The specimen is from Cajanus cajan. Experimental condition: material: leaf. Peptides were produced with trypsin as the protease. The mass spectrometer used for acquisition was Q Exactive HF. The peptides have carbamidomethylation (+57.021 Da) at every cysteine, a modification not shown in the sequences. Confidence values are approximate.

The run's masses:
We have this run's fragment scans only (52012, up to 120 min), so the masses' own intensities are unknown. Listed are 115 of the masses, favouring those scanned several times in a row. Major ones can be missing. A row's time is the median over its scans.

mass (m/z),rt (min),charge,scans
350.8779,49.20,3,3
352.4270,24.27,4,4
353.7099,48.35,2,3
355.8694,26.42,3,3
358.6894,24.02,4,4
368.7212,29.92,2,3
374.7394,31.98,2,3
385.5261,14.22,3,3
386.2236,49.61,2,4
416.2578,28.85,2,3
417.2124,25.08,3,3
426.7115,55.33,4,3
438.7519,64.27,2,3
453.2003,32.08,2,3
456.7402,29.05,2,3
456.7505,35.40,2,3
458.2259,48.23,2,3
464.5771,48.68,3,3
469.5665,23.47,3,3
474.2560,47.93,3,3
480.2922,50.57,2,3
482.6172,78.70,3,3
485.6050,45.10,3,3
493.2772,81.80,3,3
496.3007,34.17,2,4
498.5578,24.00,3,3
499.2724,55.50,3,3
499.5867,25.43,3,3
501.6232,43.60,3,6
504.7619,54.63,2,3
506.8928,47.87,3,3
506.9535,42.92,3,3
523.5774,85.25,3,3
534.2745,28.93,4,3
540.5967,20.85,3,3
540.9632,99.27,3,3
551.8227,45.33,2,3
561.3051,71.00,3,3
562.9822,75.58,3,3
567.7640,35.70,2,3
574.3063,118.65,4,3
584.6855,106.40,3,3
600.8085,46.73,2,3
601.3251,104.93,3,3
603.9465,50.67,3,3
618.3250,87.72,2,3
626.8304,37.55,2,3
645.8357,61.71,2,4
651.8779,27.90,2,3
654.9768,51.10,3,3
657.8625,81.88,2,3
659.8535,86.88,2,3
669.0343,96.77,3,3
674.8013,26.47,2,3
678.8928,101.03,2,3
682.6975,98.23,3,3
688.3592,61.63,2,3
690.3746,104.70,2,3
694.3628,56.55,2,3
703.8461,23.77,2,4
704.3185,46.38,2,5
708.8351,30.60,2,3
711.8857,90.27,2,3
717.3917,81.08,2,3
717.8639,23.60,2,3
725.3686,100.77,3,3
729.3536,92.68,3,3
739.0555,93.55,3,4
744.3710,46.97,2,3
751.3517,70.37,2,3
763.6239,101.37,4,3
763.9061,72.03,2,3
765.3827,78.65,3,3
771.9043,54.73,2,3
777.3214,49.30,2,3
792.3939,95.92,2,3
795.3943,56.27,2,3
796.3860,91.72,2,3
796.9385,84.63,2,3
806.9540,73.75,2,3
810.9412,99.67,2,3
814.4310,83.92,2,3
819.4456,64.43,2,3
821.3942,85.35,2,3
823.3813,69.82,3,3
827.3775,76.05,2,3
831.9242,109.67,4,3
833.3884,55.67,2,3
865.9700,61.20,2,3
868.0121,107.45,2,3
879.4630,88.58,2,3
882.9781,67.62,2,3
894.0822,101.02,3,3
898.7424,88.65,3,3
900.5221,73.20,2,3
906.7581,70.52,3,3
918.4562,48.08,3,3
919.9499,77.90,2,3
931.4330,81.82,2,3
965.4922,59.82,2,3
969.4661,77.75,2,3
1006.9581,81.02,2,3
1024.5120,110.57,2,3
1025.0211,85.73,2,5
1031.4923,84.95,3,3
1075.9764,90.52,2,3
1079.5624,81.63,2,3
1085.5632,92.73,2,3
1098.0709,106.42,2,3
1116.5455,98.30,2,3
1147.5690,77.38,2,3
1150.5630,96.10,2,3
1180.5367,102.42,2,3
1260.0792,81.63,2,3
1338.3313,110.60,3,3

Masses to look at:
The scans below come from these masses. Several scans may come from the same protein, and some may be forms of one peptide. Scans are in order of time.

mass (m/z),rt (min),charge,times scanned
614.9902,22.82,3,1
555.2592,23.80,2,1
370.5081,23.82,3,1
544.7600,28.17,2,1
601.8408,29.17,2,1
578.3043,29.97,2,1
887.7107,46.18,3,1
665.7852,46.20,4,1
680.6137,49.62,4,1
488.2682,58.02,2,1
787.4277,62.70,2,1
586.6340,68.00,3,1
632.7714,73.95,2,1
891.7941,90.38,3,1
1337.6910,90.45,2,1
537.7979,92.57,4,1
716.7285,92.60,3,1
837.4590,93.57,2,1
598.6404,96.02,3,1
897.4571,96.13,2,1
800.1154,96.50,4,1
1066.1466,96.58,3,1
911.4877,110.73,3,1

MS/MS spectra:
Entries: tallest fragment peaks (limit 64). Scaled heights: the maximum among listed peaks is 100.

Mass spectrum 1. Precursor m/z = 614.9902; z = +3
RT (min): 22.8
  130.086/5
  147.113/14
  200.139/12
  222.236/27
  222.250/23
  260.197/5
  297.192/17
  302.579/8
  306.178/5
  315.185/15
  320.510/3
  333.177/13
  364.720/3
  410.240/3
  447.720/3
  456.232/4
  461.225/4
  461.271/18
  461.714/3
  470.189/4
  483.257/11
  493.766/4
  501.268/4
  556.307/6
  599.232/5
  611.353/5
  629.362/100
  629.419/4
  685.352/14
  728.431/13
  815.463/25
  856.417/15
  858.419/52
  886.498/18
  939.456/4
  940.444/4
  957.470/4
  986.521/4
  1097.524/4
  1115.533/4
Fragment annotation:
147.113: y1 +K
333.177: y3 +GE
461.271: y4 +K
629.362: y6 +PA
315.185: y6^2
728.431: y7 +V
364.720: y7^2
815.463: y8 +S
886.498: y9 +A
200.139: b2 +KA
556.307: b6
685.352: b7 +E
856.417: b9 +NG
957.470: b10 +T
1115.533: b12 +AS
130.086: y1-17
611.353: y6-18
306.178: y6-18^2
410.240: b4-18
939.456: b10-18
940.444: b10-17
1097.524: b12-18
297.192: int(PAK)
483.257: int(PAKGE)
Peptide candidates:
#1 KAVEGAENGTASVPAKGEK, probability 0.99

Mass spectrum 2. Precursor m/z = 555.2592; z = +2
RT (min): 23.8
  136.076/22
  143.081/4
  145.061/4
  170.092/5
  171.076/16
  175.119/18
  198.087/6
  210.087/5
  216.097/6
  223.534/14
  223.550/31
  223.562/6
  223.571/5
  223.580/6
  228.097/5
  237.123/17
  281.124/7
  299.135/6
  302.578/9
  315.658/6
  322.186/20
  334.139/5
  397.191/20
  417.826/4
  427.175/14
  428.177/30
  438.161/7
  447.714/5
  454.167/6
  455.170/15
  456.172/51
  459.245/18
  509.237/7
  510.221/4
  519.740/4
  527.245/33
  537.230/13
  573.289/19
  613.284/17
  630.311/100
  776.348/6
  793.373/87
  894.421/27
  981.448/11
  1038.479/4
Fragment annotation:
175.119: y1 +R
322.186: y2 +F
459.245: y3 +H
573.289: y4 +N
630.311: y5 +G
315.658: y5^2
793.373: y6 +Y
397.191: y6^2
894.421: y7 +T
447.714: y7^2
981.448: y8 +S
1038.479: y9 +G
519.740: y9^2
216.097: b3 +AGS
537.230: b6 +TYG
613.284: y5-17
776.348: y6-17
198.087: b3-18
299.135: b4-18
509.237: a6
145.061: int(GS)
136.076: imm(Y)
Peptide candidates:
#1 AGSTYGNHFR, probability 0.99

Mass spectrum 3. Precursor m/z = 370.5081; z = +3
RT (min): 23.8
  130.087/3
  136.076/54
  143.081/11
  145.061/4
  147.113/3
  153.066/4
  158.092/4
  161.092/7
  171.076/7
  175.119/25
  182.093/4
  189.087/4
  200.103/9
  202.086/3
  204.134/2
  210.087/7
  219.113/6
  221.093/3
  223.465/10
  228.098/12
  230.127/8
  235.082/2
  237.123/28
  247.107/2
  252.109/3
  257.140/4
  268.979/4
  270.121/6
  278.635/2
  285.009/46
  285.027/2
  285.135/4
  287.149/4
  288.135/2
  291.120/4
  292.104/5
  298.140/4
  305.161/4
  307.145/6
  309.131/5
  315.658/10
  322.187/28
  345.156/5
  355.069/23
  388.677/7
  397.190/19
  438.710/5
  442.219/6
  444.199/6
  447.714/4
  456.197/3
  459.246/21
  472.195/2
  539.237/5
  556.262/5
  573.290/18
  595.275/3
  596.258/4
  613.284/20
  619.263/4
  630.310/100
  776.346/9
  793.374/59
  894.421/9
Same neutral mass as scan 2, in a different charge state and at about the same time. Recurring here: scan 2's y3, y4, y5, y5^2, y6, y6^2, y7 and y7^2.
Fragment annotation:
175.119: y1 +R
322.187: y2 +F
459.246: y3 +H
230.127: y3^2
573.290: y4 +N
287.149: y4^2
630.310: y5 +G
315.658: y5^2
793.374: y6 +Y
397.190: y6^2
894.421: y7 +T
447.714: y7^2
158.092: y1-17
305.161: y2-17
442.219: y3-17
556.262: y4-17
278.635: y4-17^2
613.284: y5-17
307.145: y5-17^2
776.346: y6-17
388.677: y6-17^2
438.710: y7-18^2
145.061: int(GS)
161.092: int(ST-28)
171.076: int(ST-18)
189.087: int(ST)
221.093: int(YG)
252.109: int(NH)
257.140: int(HF-28)
285.135: int(HF)
309.131: int(GNH)
456.197: int(GNHF)
472.195: int(YGNH)
136.076: imm(Y)
Peptide candidates:
#1 AGSTYGNHFR, probability 0.99

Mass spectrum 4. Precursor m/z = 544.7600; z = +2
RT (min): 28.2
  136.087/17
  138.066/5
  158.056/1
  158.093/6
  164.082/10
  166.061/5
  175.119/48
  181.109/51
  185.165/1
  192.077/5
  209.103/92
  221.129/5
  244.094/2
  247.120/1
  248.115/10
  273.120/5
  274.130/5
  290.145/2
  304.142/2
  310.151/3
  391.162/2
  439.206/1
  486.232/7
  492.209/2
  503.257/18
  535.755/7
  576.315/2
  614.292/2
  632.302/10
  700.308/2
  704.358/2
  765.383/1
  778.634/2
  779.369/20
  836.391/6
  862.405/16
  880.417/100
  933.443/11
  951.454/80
Fragment annotation:
175.119: y1 +R
290.145: y2 +D
503.257: y4 +NV
632.302: y5 +E
779.369: y6 +F
880.417: y7 +T
951.454: y8 +A
209.103: b2 +HA
310.151: b3 +T
700.308: b6 +FEN
158.093: y1-17
273.120: y2-17
486.232: y4-17
614.292: y5-18
862.405: y7-18
933.443: y8-18
439.206: b4-18
181.109: a2
535.755: parent-18^2
244.094: int(EN)
391.162: int(FEN)
492.209: int(TFEN)
Peptide candidates:
#1 HATFENVDR, probability 0.99

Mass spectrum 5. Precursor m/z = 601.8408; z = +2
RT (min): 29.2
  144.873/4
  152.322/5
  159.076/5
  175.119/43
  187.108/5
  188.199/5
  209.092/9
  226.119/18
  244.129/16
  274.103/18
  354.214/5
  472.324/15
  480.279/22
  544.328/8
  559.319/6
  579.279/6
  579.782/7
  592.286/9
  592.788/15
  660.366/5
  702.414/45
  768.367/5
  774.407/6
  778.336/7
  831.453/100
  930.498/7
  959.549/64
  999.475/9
Fragment annotation:
175.119: y1 +R
472.324: y4 +LIA
702.414: y6 +TE
831.453: y7 +E
959.549: y8 +K
480.279: y8^2
544.328: y9^2 +K
244.129: b2 +DK
226.119: b2-18
354.214: b3-18
Peptide candidates:
#1 DKKETELIAR, probability 0.99

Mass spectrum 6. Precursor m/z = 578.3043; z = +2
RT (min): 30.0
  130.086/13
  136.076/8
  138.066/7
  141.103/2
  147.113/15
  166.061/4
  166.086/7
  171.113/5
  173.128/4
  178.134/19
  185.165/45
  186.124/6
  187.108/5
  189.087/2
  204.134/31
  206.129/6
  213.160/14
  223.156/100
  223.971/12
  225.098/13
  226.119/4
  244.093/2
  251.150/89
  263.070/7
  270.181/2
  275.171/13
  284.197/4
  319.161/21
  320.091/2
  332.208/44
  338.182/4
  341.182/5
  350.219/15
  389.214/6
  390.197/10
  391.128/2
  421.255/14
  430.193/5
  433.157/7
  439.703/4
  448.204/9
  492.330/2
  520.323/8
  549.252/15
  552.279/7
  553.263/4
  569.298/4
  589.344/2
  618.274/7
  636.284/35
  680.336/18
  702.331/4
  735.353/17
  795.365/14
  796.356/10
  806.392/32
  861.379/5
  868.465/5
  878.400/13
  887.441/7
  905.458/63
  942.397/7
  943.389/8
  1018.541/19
Fragment annotation:
147.113: y1 +K
204.134: y2 +G
319.161: y3 +D
448.204: y4 +E
549.252: y5 +T
636.284: y6 +S
735.353: y7 +V
806.392: y8 +A
905.458: y9 +V
1018.541: y10 +L
251.150: b2 +HL
350.219: b3 +V
421.255: b4 +A
520.323: b5 +V
130.086: y1-17
186.124: y2-18
187.108: y2-17
430.193: y4-18
618.274: y6-18
887.441: y9-18
332.208: b3-18
589.344: b6-18
223.156: a2
492.330: a5
569.298: parent-18^2
171.113: int(VA)
185.165: int(LV-28)
189.087: int(ST)
213.160: int(LV)
270.181: int(VAV)
284.197: int(LVA)
433.157: int(STED)
Peptide candidates:
#1 HLVAVSTEDGK, probability 0.99

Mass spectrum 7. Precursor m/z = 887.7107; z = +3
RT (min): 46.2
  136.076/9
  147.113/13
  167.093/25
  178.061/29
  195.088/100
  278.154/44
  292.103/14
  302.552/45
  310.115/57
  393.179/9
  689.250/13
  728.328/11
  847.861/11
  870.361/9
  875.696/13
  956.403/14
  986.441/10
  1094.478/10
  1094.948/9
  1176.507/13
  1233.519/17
Fragment annotation:
147.113: y1 +K
278.154: y2 +M
393.179: y3 +D
728.328: y6 +ATY
986.441: y17^2
1094.478: y19^2 +SE
1233.519: y21^2 +DY
195.088: b2 +GH
310.115: b3 +D
689.250: b6 +YSE
292.103: b3-18
167.093: a2
136.076: imm(Y)
Peptide candidates:
#1 GHDYSEMSQAYRPSHADATYDMK at M+1, probability 0.90

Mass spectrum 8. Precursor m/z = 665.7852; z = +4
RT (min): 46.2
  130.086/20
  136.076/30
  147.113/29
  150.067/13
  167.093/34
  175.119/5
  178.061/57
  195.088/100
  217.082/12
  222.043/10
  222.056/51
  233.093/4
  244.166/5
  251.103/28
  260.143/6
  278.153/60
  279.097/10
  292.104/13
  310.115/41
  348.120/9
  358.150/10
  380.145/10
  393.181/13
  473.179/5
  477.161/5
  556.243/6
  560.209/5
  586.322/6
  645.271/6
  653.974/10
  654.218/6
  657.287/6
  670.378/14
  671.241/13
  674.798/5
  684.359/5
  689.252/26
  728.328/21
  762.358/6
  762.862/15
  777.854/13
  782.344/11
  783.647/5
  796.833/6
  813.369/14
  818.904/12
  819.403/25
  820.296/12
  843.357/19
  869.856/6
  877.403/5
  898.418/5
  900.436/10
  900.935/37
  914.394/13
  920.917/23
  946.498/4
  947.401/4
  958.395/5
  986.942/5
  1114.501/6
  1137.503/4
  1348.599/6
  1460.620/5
Fragment annotation:
147.113: y1 +K
278.153: y2 +M
393.181: y3 +D
556.243: y4 +Y
657.287: y5 +T
728.328: y6 +A
843.357: y7 +D
914.394: y8 +A
777.854: y13^2
813.369: y14^2 +A
877.403: y15^2 +Q
920.917: y16^2 +S
195.088: b2 +GH
310.115: b3 +D
473.179: b4 +Y
560.209: b5 +S
689.252: b6 +E
820.296: b7 +M
130.086: y1-17
260.143: y2-18
292.104: b3-18
671.241: b6-18
796.833: b14-17^2
958.395: b17-17^2
167.093: a2
217.082: int(SE)
233.093: int(YS-18)
251.103: int(YS)
279.097: int(DY)
348.120: int(SEM)
380.145: int(YSE)
136.076: imm(Y)
Peptide candidates:
#1 GHDYSEMSQAYRPSHADATYDMK, probability 0.99

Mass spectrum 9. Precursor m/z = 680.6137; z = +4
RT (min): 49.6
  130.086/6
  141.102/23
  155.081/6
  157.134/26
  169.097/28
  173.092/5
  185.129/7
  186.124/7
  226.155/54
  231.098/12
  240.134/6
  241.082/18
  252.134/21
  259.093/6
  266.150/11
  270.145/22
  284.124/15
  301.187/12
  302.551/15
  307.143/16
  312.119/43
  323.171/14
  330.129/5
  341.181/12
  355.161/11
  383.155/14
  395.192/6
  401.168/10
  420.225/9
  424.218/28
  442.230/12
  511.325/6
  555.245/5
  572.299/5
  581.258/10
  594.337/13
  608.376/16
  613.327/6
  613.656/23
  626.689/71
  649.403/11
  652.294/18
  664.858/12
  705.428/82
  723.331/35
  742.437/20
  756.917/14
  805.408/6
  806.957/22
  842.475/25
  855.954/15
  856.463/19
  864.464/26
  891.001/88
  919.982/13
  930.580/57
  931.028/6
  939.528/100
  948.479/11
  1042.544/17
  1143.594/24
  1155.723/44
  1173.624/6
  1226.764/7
Fragment annotation: no assignments
Peptide candidates: no peptide assigned

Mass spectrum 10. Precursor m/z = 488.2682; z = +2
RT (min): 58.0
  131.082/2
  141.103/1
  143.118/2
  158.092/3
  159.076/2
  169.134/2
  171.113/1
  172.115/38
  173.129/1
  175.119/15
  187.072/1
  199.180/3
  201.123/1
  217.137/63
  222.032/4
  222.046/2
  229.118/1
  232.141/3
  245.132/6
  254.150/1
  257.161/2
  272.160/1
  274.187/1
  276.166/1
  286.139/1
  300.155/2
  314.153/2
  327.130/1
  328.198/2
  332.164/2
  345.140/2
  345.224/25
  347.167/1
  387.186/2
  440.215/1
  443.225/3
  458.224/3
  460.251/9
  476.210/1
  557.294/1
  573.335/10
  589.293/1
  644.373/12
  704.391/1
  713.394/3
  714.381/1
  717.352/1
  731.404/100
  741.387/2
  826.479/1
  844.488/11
Fragment annotation:
175.119: y1 +R
274.187: y2 +V
345.224: y3 +A
460.251: y4 +D
573.335: y5 +I
644.373: y6 +A
731.404: y7 +S
844.488: y8 +I
245.132: b2 +MI
332.164: b3 +S
158.092: y1-17
257.161: y2-17
328.198: y3-17
443.225: y4-17
713.394: y7-18
714.381: y7-17
826.479: y8-18
314.153: b3-18
217.137: a2
131.082: int(SA-28)
143.118: int(AV-28)
159.076: int(SA)
171.113: int(AV)
173.129: int(IS-28)
187.072: int(DA)
201.123: int(IS)
229.118: int(ID)
254.150: int(ISA-18)
272.160: int(ISA)
286.139: int(DAV)
300.155: int(AID)
387.186: int(SAID)
Peptide candidates:
#1 MISAIDAVR, probability 0.99

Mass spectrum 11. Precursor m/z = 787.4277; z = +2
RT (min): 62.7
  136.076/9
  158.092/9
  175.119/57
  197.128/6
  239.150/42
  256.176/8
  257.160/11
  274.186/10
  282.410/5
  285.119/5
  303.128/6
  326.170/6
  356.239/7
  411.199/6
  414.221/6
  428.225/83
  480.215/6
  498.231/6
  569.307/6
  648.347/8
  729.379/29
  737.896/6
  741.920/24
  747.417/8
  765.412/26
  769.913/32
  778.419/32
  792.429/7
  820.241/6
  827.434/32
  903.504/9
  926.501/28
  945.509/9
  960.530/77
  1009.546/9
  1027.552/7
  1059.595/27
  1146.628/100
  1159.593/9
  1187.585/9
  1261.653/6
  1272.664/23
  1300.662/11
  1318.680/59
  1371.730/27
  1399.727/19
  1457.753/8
Fragment annotation:
175.119: y1 +R
274.186: y2 +V
648.347: y5 +TCI
747.417: y6 +V
903.504: y8 +GV
960.530: y9 +G
1059.595: y10 +V
1146.628: y11 +S
1261.653: y12 +D
1318.680: y13 +G
737.896: y14^2 +R
256.176: b2 +VR
428.225: b4 +GD
827.434: b9
414.221: b9^2
926.501: b10 +V
1027.552: b11 +T
1187.585: b12 +C
1300.662: b13 +I
1399.727: b14 +V
158.092: y1-17
257.160: y2-17
1457.753: y14-17
729.379: y14-17^2
239.150: b2-17
411.199: b4-17
498.231: b5-17
1009.546: b11-18
1159.593: a12
1272.664: a13
1371.730: a14
778.419: parent-18^2
Peptide candidates:
#1 VRGDSVGGVVTCIVR, probability 0.99

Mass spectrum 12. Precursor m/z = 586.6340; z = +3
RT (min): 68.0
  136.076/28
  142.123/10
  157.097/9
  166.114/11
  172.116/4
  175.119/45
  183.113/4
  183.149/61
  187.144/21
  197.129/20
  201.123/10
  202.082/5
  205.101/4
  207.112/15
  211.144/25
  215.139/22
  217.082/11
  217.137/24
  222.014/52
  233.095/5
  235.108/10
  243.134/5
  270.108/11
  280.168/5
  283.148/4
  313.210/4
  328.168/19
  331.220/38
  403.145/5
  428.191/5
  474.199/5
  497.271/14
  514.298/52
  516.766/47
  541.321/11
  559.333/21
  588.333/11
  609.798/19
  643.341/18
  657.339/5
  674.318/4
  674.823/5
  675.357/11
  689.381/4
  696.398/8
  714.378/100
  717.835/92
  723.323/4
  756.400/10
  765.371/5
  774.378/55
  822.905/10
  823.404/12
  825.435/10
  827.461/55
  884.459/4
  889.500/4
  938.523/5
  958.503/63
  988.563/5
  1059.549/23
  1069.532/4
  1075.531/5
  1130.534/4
Fragment annotation:
175.119: y1 +R
331.220: y2 +R
166.114: y2^2
559.333: y4 +LD
280.168: y4^2
516.766: y8^2
609.798: y10^2 +AD
674.318: y11^2 +E
717.835: y12^2 +S
774.378: y13^2 +L
822.905: y14^2 +P
211.144: b2 +IP
313.210: y2-18
541.321: y4-18
756.400: y6-17
884.459: y7-17
1130.534: y9-17
765.371: y13-18^2
183.149: a2
403.145: int(SEAD)
474.199: int(DMQV)
674.823: y11^2 13C
823.404: y14^2 13C
Peptide candidates:
#1 IPLSEADMQVDLDRR, probability 0.99

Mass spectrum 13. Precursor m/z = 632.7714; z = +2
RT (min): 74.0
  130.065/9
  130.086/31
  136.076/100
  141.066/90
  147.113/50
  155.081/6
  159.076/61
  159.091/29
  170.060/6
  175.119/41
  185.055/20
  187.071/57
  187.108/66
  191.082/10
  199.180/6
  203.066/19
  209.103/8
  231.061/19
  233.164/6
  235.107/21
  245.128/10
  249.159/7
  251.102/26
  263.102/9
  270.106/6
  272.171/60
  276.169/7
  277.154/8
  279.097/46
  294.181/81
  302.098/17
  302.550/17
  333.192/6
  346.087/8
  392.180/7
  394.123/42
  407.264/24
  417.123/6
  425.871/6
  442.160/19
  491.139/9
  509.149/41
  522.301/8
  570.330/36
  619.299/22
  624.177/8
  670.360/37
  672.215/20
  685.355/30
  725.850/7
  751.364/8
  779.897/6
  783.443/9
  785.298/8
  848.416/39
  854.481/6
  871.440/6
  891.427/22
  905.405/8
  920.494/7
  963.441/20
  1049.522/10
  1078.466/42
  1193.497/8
Fragment annotation:
147.113: y1 +K
294.181: y2 +F
407.264: y3 +L
570.330: y4 +Y
685.355: y5 +D
848.416: y6 +Y
963.441: y7 +D
1078.466: y8 +D
1193.497: y9 +D
187.071: b2 +AD
302.098: b3 +D
417.123: b4 +D
130.086: y1-17
276.169: y2-18
277.154: y2-17
159.076: a2
203.066: int(DD-28)
231.061: int(DD)
251.102: int(DY-28)
279.097: int(DY)
346.087: int(DDD)
392.180: int(DYL)
394.123: int(DDY)
442.160: int(YDY)
509.149: int(DDDY)
136.076: imm(Y)
Peptide candidates:
#1 ADDDYDYLFK, probability 0.99

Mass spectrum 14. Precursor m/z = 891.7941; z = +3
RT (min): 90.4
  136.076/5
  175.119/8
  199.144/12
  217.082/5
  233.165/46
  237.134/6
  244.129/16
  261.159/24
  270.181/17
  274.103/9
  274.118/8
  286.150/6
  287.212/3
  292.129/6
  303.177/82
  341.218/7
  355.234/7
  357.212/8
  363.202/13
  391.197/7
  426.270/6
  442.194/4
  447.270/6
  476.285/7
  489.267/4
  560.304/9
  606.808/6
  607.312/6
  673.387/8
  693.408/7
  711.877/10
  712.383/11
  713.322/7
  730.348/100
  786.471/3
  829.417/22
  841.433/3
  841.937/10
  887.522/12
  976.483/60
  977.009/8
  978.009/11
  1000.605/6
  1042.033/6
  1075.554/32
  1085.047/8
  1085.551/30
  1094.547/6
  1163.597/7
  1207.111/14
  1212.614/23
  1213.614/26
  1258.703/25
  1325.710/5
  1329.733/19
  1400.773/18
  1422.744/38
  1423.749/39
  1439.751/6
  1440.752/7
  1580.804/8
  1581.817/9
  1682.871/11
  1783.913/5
Fragment annotation:
175.119: y1 +R
303.177: y2 +Q
730.348: y6
829.417: y7 +V
976.483: y8 +F
1075.554: y9 +V
1212.614: y10 +H
606.808: y10^2
1422.744: y12 +PI
711.877: y12^2
1580.804: y14 +GT
841.433: y15^2 +T
977.009: y18^2 +GLT
1085.047: y20^2 +SE
261.159: b2 +IF
286.150: y2-17
713.322: y6-17
233.165: a2
217.082: int(SE)
237.134: int(HV)
244.129: int(SGV)
274.103: int(SEG)
274.118: int(FSG-18)
292.129: int(FSG)
391.197: int(FSGV)
447.270: int(PIHV)
693.408: int(PIHVFV)
607.312: y10^2 13C
712.383: y12^2 13C
841.937: y15^2 13C
1085.551: y20^2 13C
1213.614: y10 13C
1423.749: y12 13C
1581.817: y14 13C
Peptide candidates:
#1 IFSGVSEGLTTGTPIHVFVPNTDQR at M+1, probability 0.99

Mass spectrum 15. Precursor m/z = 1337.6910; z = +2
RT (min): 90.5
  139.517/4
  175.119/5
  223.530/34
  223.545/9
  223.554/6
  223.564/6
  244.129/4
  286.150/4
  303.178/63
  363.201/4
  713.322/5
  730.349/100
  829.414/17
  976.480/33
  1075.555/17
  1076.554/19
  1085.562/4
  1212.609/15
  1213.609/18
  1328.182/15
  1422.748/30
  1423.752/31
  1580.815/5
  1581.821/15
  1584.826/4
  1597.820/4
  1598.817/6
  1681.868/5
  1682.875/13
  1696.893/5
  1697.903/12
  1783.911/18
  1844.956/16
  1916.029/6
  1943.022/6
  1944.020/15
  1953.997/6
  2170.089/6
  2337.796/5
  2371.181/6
Fragment annotation:
175.119: y1 +R
303.178: y2 +Q
730.349: y6
829.414: y7 +V
976.480: y8 +F
1075.555: y9 +V
1212.609: y10 +H
1422.748: y12 +PI
1580.815: y14 +GT
1681.868: y15 +T
1597.820: b16
1696.893: b17 +V
1943.022: b19 +FV
286.150: y2-17
713.322: y6-17
1328.182: parent-17^2
244.129: int(SGV)
1076.554: y9 13C
1213.609: y10 13C
1423.752: y12 13C
1581.821: y14 13C
1598.817: b16 13C
1682.875: y15 13C
1697.903: b17 13C
1944.020: b19 13C
Peptide candidates:
#1 IFSGVSEGLTTGTPIHVFVPNTDQR at M+2, probability 0.90

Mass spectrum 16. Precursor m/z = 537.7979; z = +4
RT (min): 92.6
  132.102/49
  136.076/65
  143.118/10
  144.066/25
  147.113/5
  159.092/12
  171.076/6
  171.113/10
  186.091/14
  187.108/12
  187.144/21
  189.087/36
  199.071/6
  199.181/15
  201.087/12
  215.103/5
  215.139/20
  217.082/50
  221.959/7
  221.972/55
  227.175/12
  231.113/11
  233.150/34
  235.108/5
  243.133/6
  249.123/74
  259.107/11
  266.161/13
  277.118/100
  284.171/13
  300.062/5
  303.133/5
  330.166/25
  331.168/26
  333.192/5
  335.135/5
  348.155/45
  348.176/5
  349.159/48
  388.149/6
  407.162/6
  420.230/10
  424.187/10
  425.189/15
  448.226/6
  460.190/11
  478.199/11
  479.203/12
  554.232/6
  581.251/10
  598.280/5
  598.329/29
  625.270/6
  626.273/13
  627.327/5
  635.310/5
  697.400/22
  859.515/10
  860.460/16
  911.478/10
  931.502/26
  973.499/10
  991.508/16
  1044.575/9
Fragment annotation:
147.113: y1 +K
284.171: y2 +H
598.329: y5 +SQV
697.400: y6 +V
860.460: y7 +Y
931.502: y8 +A
1044.575: y9 +L
227.175: b2 +IL
991.508: b9
266.161: y2-18
973.499: b9-18
199.181: a2
136.076: imm(Y)
Peptide candidates:
#1 ILKDFSGTEILAYVSQVHK, probability 0.99

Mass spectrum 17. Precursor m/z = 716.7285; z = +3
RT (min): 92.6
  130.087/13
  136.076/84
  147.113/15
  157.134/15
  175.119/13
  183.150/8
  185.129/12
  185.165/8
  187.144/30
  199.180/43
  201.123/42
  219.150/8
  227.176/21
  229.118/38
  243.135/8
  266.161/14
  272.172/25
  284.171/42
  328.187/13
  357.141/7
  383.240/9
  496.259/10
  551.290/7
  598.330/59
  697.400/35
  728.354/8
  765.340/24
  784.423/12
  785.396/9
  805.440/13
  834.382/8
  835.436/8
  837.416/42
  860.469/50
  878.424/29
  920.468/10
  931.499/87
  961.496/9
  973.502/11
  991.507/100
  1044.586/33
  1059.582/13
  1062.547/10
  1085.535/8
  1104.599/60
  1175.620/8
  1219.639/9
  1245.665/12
Same neutral mass as scan 16, in a different charge state and at about the same time. Recurring here: that scan's b9, y1, y2, y5, y6, y7, y8 and y9.
Fragment annotation:
147.113: y1 +K
284.171: y2 +H
383.240: y3 +V
598.330: y5 +SQ
697.400: y6 +V
860.469: y7 +Y
931.499: y8 +A
1044.586: y9 +L
961.496: y17^2
227.176: b2 +IL
991.507: b9
496.259: b9^2
1104.599: b10 +I
130.087: y1-17
266.161: y2-18
973.502: b9-18
199.180: a2
157.134: int(LA-28)
185.129: int(LA)
243.135: int(EI)
136.076: imm(Y)
Peptide candidates:
#1 ILKDFSGTEILAYVSQVHK, probability 0.99

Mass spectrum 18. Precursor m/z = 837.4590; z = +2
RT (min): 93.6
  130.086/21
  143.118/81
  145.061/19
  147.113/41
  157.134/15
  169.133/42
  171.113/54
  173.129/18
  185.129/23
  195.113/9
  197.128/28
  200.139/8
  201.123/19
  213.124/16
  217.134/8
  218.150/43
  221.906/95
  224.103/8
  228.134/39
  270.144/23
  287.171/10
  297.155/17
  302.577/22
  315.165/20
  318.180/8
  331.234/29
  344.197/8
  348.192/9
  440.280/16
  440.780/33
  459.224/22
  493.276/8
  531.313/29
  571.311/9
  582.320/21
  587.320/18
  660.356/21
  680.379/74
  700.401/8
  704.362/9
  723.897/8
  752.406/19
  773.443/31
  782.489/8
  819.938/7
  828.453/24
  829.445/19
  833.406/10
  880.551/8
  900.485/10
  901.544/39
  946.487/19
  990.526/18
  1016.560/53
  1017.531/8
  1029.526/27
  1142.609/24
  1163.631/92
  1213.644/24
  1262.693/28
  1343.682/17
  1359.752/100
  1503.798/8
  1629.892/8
Fragment annotation:
147.113: y1 +K
218.150: y2 +A
331.234: y3 +L
531.313: y5 +AE
660.356: y6 +E
773.443: y7 +L
901.544: y8 +K
1016.560: y9 +D
1163.631: y10 +F
582.320: y10^2
1262.693: y11 +V
1359.752: y12 +P
680.379: y12^2
723.897: y13^2 +S
1503.798: y14 +G
752.406: y14^2
171.113: b2 +GL
228.134: b3 +G
315.165: b4 +S
1343.682: b13
130.086: y1-17
201.123: y2-17
297.155: b4-18
493.276: b6-18
143.118: a2
200.139: a3
287.171: a4
828.453: parent-18^2
145.061: int(GS)
157.134: int(LA-28)
169.133: int(PV-28)
185.129: int(LA)
197.128: int(PV)
344.197: int(PVF)
459.224: int(PVFD)
587.320: int(PVFDK)
700.401: int(PVFDKL)
Peptide candidates:
#1 GLGSPVFDKLEAELAK, probability 0.99

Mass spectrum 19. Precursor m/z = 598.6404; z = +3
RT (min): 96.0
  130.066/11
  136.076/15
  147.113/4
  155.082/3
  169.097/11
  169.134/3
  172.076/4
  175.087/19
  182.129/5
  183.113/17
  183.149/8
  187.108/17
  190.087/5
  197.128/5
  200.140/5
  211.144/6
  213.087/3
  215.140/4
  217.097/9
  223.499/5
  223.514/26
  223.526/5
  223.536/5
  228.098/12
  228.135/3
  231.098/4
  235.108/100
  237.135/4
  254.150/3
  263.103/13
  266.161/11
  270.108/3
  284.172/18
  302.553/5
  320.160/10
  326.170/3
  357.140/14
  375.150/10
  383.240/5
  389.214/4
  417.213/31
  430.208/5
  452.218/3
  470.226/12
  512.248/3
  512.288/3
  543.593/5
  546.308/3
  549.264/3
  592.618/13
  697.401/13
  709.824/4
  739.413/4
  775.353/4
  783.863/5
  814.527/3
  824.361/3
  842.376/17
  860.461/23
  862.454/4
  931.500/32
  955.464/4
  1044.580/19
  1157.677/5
Relative to scan 16, this peptide measures about 354.26 Da lighter. The peaks in common include that scan's y1, y2, y6, y7, y8 and y9.
Fragment annotation:
147.113: y1 +K
284.172: y2 +H
383.240: y3 +V
697.401: y6 +VSQ
860.461: y7 +Y
931.500: y8 +A
1044.580: y9 +L
1157.677: y10 +I
263.103: b2 +DF
266.161: y2-18
235.108: a2
375.150: int(SGTE)
136.076: imm(Y)
Peptide candidates:
#1 DFSGTEILAYVSQVHK, probability 0.99

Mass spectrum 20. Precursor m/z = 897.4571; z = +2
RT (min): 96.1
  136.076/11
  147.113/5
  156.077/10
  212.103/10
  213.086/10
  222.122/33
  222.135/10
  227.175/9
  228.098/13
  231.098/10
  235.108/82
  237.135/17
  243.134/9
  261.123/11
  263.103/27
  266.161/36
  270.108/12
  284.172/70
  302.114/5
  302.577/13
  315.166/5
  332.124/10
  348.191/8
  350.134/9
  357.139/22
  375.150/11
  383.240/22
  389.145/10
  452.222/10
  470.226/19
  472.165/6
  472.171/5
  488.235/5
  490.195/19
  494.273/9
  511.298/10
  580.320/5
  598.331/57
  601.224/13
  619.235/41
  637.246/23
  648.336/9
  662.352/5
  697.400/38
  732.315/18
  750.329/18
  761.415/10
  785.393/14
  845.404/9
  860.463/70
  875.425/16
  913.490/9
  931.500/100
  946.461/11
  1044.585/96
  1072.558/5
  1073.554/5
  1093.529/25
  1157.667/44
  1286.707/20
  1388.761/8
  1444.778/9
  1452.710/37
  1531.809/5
Same neutral mass as scan 19, at another charge and at about the same time. The peaks in common include that scan's y1, y2, y3, y6, y7, y8, y9 and y10.
Fragment annotation:
147.113: y1 +K
284.172: y2 +H
383.240: y3 +V
511.298: y4 +Q
598.331: y5 +S
697.400: y6 +V
860.463: y7 +Y
931.500: y8 +A
1044.585: y9 +L
1157.667: y10 +I
1286.707: y11 +E
1444.778: y13 +GT
1531.809: y14 +S
263.103: b2 +DF
350.134: b3 +S
637.246: b6 +GTE
750.329: b7 +I
266.161: y2-18
494.273: y4-17
580.320: y5-18
913.490: y8-18
332.124: b3-18
389.145: b4-18
490.195: b5-18
619.235: b6-18
732.315: b7-18
845.404: b8-18
235.108: a2
213.086: int(TE-18)
227.175: int(IL)
231.098: int(TE)
237.135: int(VH)
243.134: int(EI)
315.166: int(VSQ)
348.191: int(LAY)
375.150: int(SGTE)
452.222: int(SQVH)
136.076: imm(Y)
Peptide candidates:
#1 DFSGTEILAYVSQVHK, probability 0.99

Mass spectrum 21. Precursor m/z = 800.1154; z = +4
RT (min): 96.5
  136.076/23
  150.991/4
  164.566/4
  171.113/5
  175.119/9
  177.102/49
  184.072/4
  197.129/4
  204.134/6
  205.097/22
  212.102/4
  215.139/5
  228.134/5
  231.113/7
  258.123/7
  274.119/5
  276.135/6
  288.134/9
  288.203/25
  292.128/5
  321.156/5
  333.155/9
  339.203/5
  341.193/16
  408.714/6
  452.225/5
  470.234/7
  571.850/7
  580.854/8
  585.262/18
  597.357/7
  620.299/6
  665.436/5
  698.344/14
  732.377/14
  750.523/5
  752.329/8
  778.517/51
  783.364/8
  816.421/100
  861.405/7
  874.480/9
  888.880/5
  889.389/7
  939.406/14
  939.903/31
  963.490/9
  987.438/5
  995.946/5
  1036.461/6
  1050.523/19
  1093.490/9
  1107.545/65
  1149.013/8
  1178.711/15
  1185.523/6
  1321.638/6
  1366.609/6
Fragment annotation:
204.134: y2 +GK
341.193: y3 +H
470.234: y4 +E
585.262: y5 +D
698.344: y6 +I
861.405: y7 +Y
1366.609: y11
752.329: y12^2 +H
888.880: y15^2 +GSE
939.406: y16^2 +T
995.946: y17^2 +L
205.097: b2 +GF
333.155: b3 +Q
452.225: y4-18
987.438: y17-17^2
177.102: a2
274.119: int(FGS-18)
276.135: int(GFA)
292.128: int(FGS)
136.076: imm(Y)
889.389: y15^2 13C
939.903: y16^2 13C
Peptide candidates:
#1 GFQFGSGFAGTFLTGSEHNDEFYIDEHGK at M+3, probability 0.90

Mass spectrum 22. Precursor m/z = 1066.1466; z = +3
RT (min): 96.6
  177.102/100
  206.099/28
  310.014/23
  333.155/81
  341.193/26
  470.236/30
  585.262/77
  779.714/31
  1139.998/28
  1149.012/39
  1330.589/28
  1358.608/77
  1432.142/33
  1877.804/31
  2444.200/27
Fragment annotation:
341.193: y3 +HGK
470.236: y4 +E
585.262: y5 +D
1877.804: y16
333.155: b3 +GFQ
1139.998: y20-17^2
177.102: a2
Peptide candidates:
#1 GFQFGSGFAGTFLTGSEHNDEFYIDEHGK at M+2, probability 0.55

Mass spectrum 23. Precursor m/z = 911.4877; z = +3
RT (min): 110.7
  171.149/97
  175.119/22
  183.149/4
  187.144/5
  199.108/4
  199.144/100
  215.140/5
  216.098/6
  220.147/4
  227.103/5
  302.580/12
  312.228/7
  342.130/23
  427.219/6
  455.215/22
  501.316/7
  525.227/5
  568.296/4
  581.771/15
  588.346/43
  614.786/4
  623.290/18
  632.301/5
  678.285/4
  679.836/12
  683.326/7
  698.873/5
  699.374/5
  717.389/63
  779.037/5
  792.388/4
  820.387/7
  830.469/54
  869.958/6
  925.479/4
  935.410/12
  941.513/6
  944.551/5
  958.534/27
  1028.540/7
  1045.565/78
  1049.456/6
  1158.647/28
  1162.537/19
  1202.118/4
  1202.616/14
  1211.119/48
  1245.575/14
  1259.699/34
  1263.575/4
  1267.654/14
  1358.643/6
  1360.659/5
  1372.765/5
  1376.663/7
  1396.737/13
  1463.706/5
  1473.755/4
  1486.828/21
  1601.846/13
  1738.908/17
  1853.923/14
Fragment annotation:
175.119: y1 +R
501.316: y4 +NIV
588.346: y5 +S
717.389: y6 +E
830.469: y7 +I
958.534: y8 +Q
1045.565: y9 +S
1158.647: y10 +L
1259.699: y11 +T
1372.765: y12 +L
1486.828: y13 +N
1601.846: y14 +D
1738.908: y15 +H
869.958: y15^2
1853.923: y16 +D
1211.119: y21^2
1267.654: y22^2 +L
199.144: b2 +VV
312.228: b3 +L
1360.659: b12
1473.755: b13 +L
699.374: y6-18
941.513: y8-17
1028.540: y9-17
1202.118: y21-18^2
1202.616: y21-17^2
171.149: a2
187.144: int(LT-28)
199.108: int(PE-28)
215.140: int(LT)
216.098: int(SQ)
227.103: int(PE)
342.130: int(PED)
455.215: int(LPED)
568.296: int(PEDLI)
683.326: int(PEDLID)
Peptide candidates:
#1 VVLPEDLIDHDNLTLSQIESNIVR, probability 0.99

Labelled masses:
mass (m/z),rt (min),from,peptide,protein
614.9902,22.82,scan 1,KAVEGAENGTASVPAKGEK,Ras-related protein RABA1b (A0A151S950)
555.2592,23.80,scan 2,AGSTYGNHFR,Chorismate synthase (A0A151U5V5)
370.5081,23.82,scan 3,AGSTYGNHFR,Chorismate synthase (A0A151U5V5)
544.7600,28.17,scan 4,HATFENVDR,Ras-related protein RABA1b (A0A151S950)
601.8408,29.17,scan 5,DKKETELIAR,Chorismate synthase (A0A151U5V5)
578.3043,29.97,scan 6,HLVAVSTEDGK,Ras-related protein RABA1b (A0A151S950)
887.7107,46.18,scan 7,GHDYSEMSQAYRPSHADATYDMK at M+1,Chorismate synthase (A0A151U5V5)
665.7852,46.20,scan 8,GHDYSEMSQAYRPSHADATYDMK,Chorismate synthase (A0A151U5V5)
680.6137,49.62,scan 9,unassigned,-
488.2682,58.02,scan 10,MISAIDAVR,Chorismate synthase (A0A151U5V5)
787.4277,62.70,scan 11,VRGDSVGGVVTCIVR,Chorismate synthase (A0A151U5V5)
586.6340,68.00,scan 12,IPLSEADMQVDLDRR,Chorismate synthase (A0A151U5V5)
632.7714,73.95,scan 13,ADDDYDYLFK,Ras-related protein RABA1b (A0A151S950)
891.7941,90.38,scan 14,IFSGVSEGLTTGTPIHVFVPNTDQR at M+1,Chorismate synthase (A0A151U5V5)
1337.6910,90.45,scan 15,IFSGVSEGLTTGTPIHVFVPNTDQR at M+2,Chorismate synthase (A0A151U5V5)
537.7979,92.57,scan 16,ILKDFSGTEILAYVSQVHK,Chorismate synthase (A0A151U5V5)
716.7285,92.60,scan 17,ILKDFSGTEILAYVSQVHK,Chorismate synthase (A0A151U5V5)
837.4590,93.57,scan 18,GLGSPVFDKLEAELAK,Chorismate synthase (A0A151U5V5)
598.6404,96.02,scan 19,DFSGTEILAYVSQVHK,Chorismate synthase (A0A151U5V5)
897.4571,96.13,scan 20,DFSGTEILAYVSQVHK,Chorismate synthase (A0A151U5V5)
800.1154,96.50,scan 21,GFQFGSGFAGTFLTGSEHNDEFYIDEHGK at M+3,Chorismate synthase (A0A151U5V5)
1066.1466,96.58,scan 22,GFQFGSGFAGTFLTGSEHNDEFYIDEHGK at M+2 (uncertain),"Chorismate synthase (A0A151U5V5), if the peptide is right"
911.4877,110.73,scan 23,VVLPEDLIDHDNLTLSQIESNIVR,Chorismate synthase (A0A151U5V5)

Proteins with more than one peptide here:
- Scans 1, 4, 6 and 13: 4 peptides of Ras-related protein RABA1b (KK1_026774, A0A151S950). These scans cover residues 6-15, 98-106, 132-142 and 181-199 of its 217 residues.
- Scans 2, 3, 5, 7, 8, 10, 11, 12, 14, 15, 16, 17, 18, 19, 20, 21 and 23: 12 peptides of Chorismate synthase (KK1_007390, A0A151U5V5). These scans cover residues 50-59, 82-96, 115-162, 192-234, 244-267, 272-287, 297-325 and 368-377 of its 435 residues. Scan 22 may belong here too.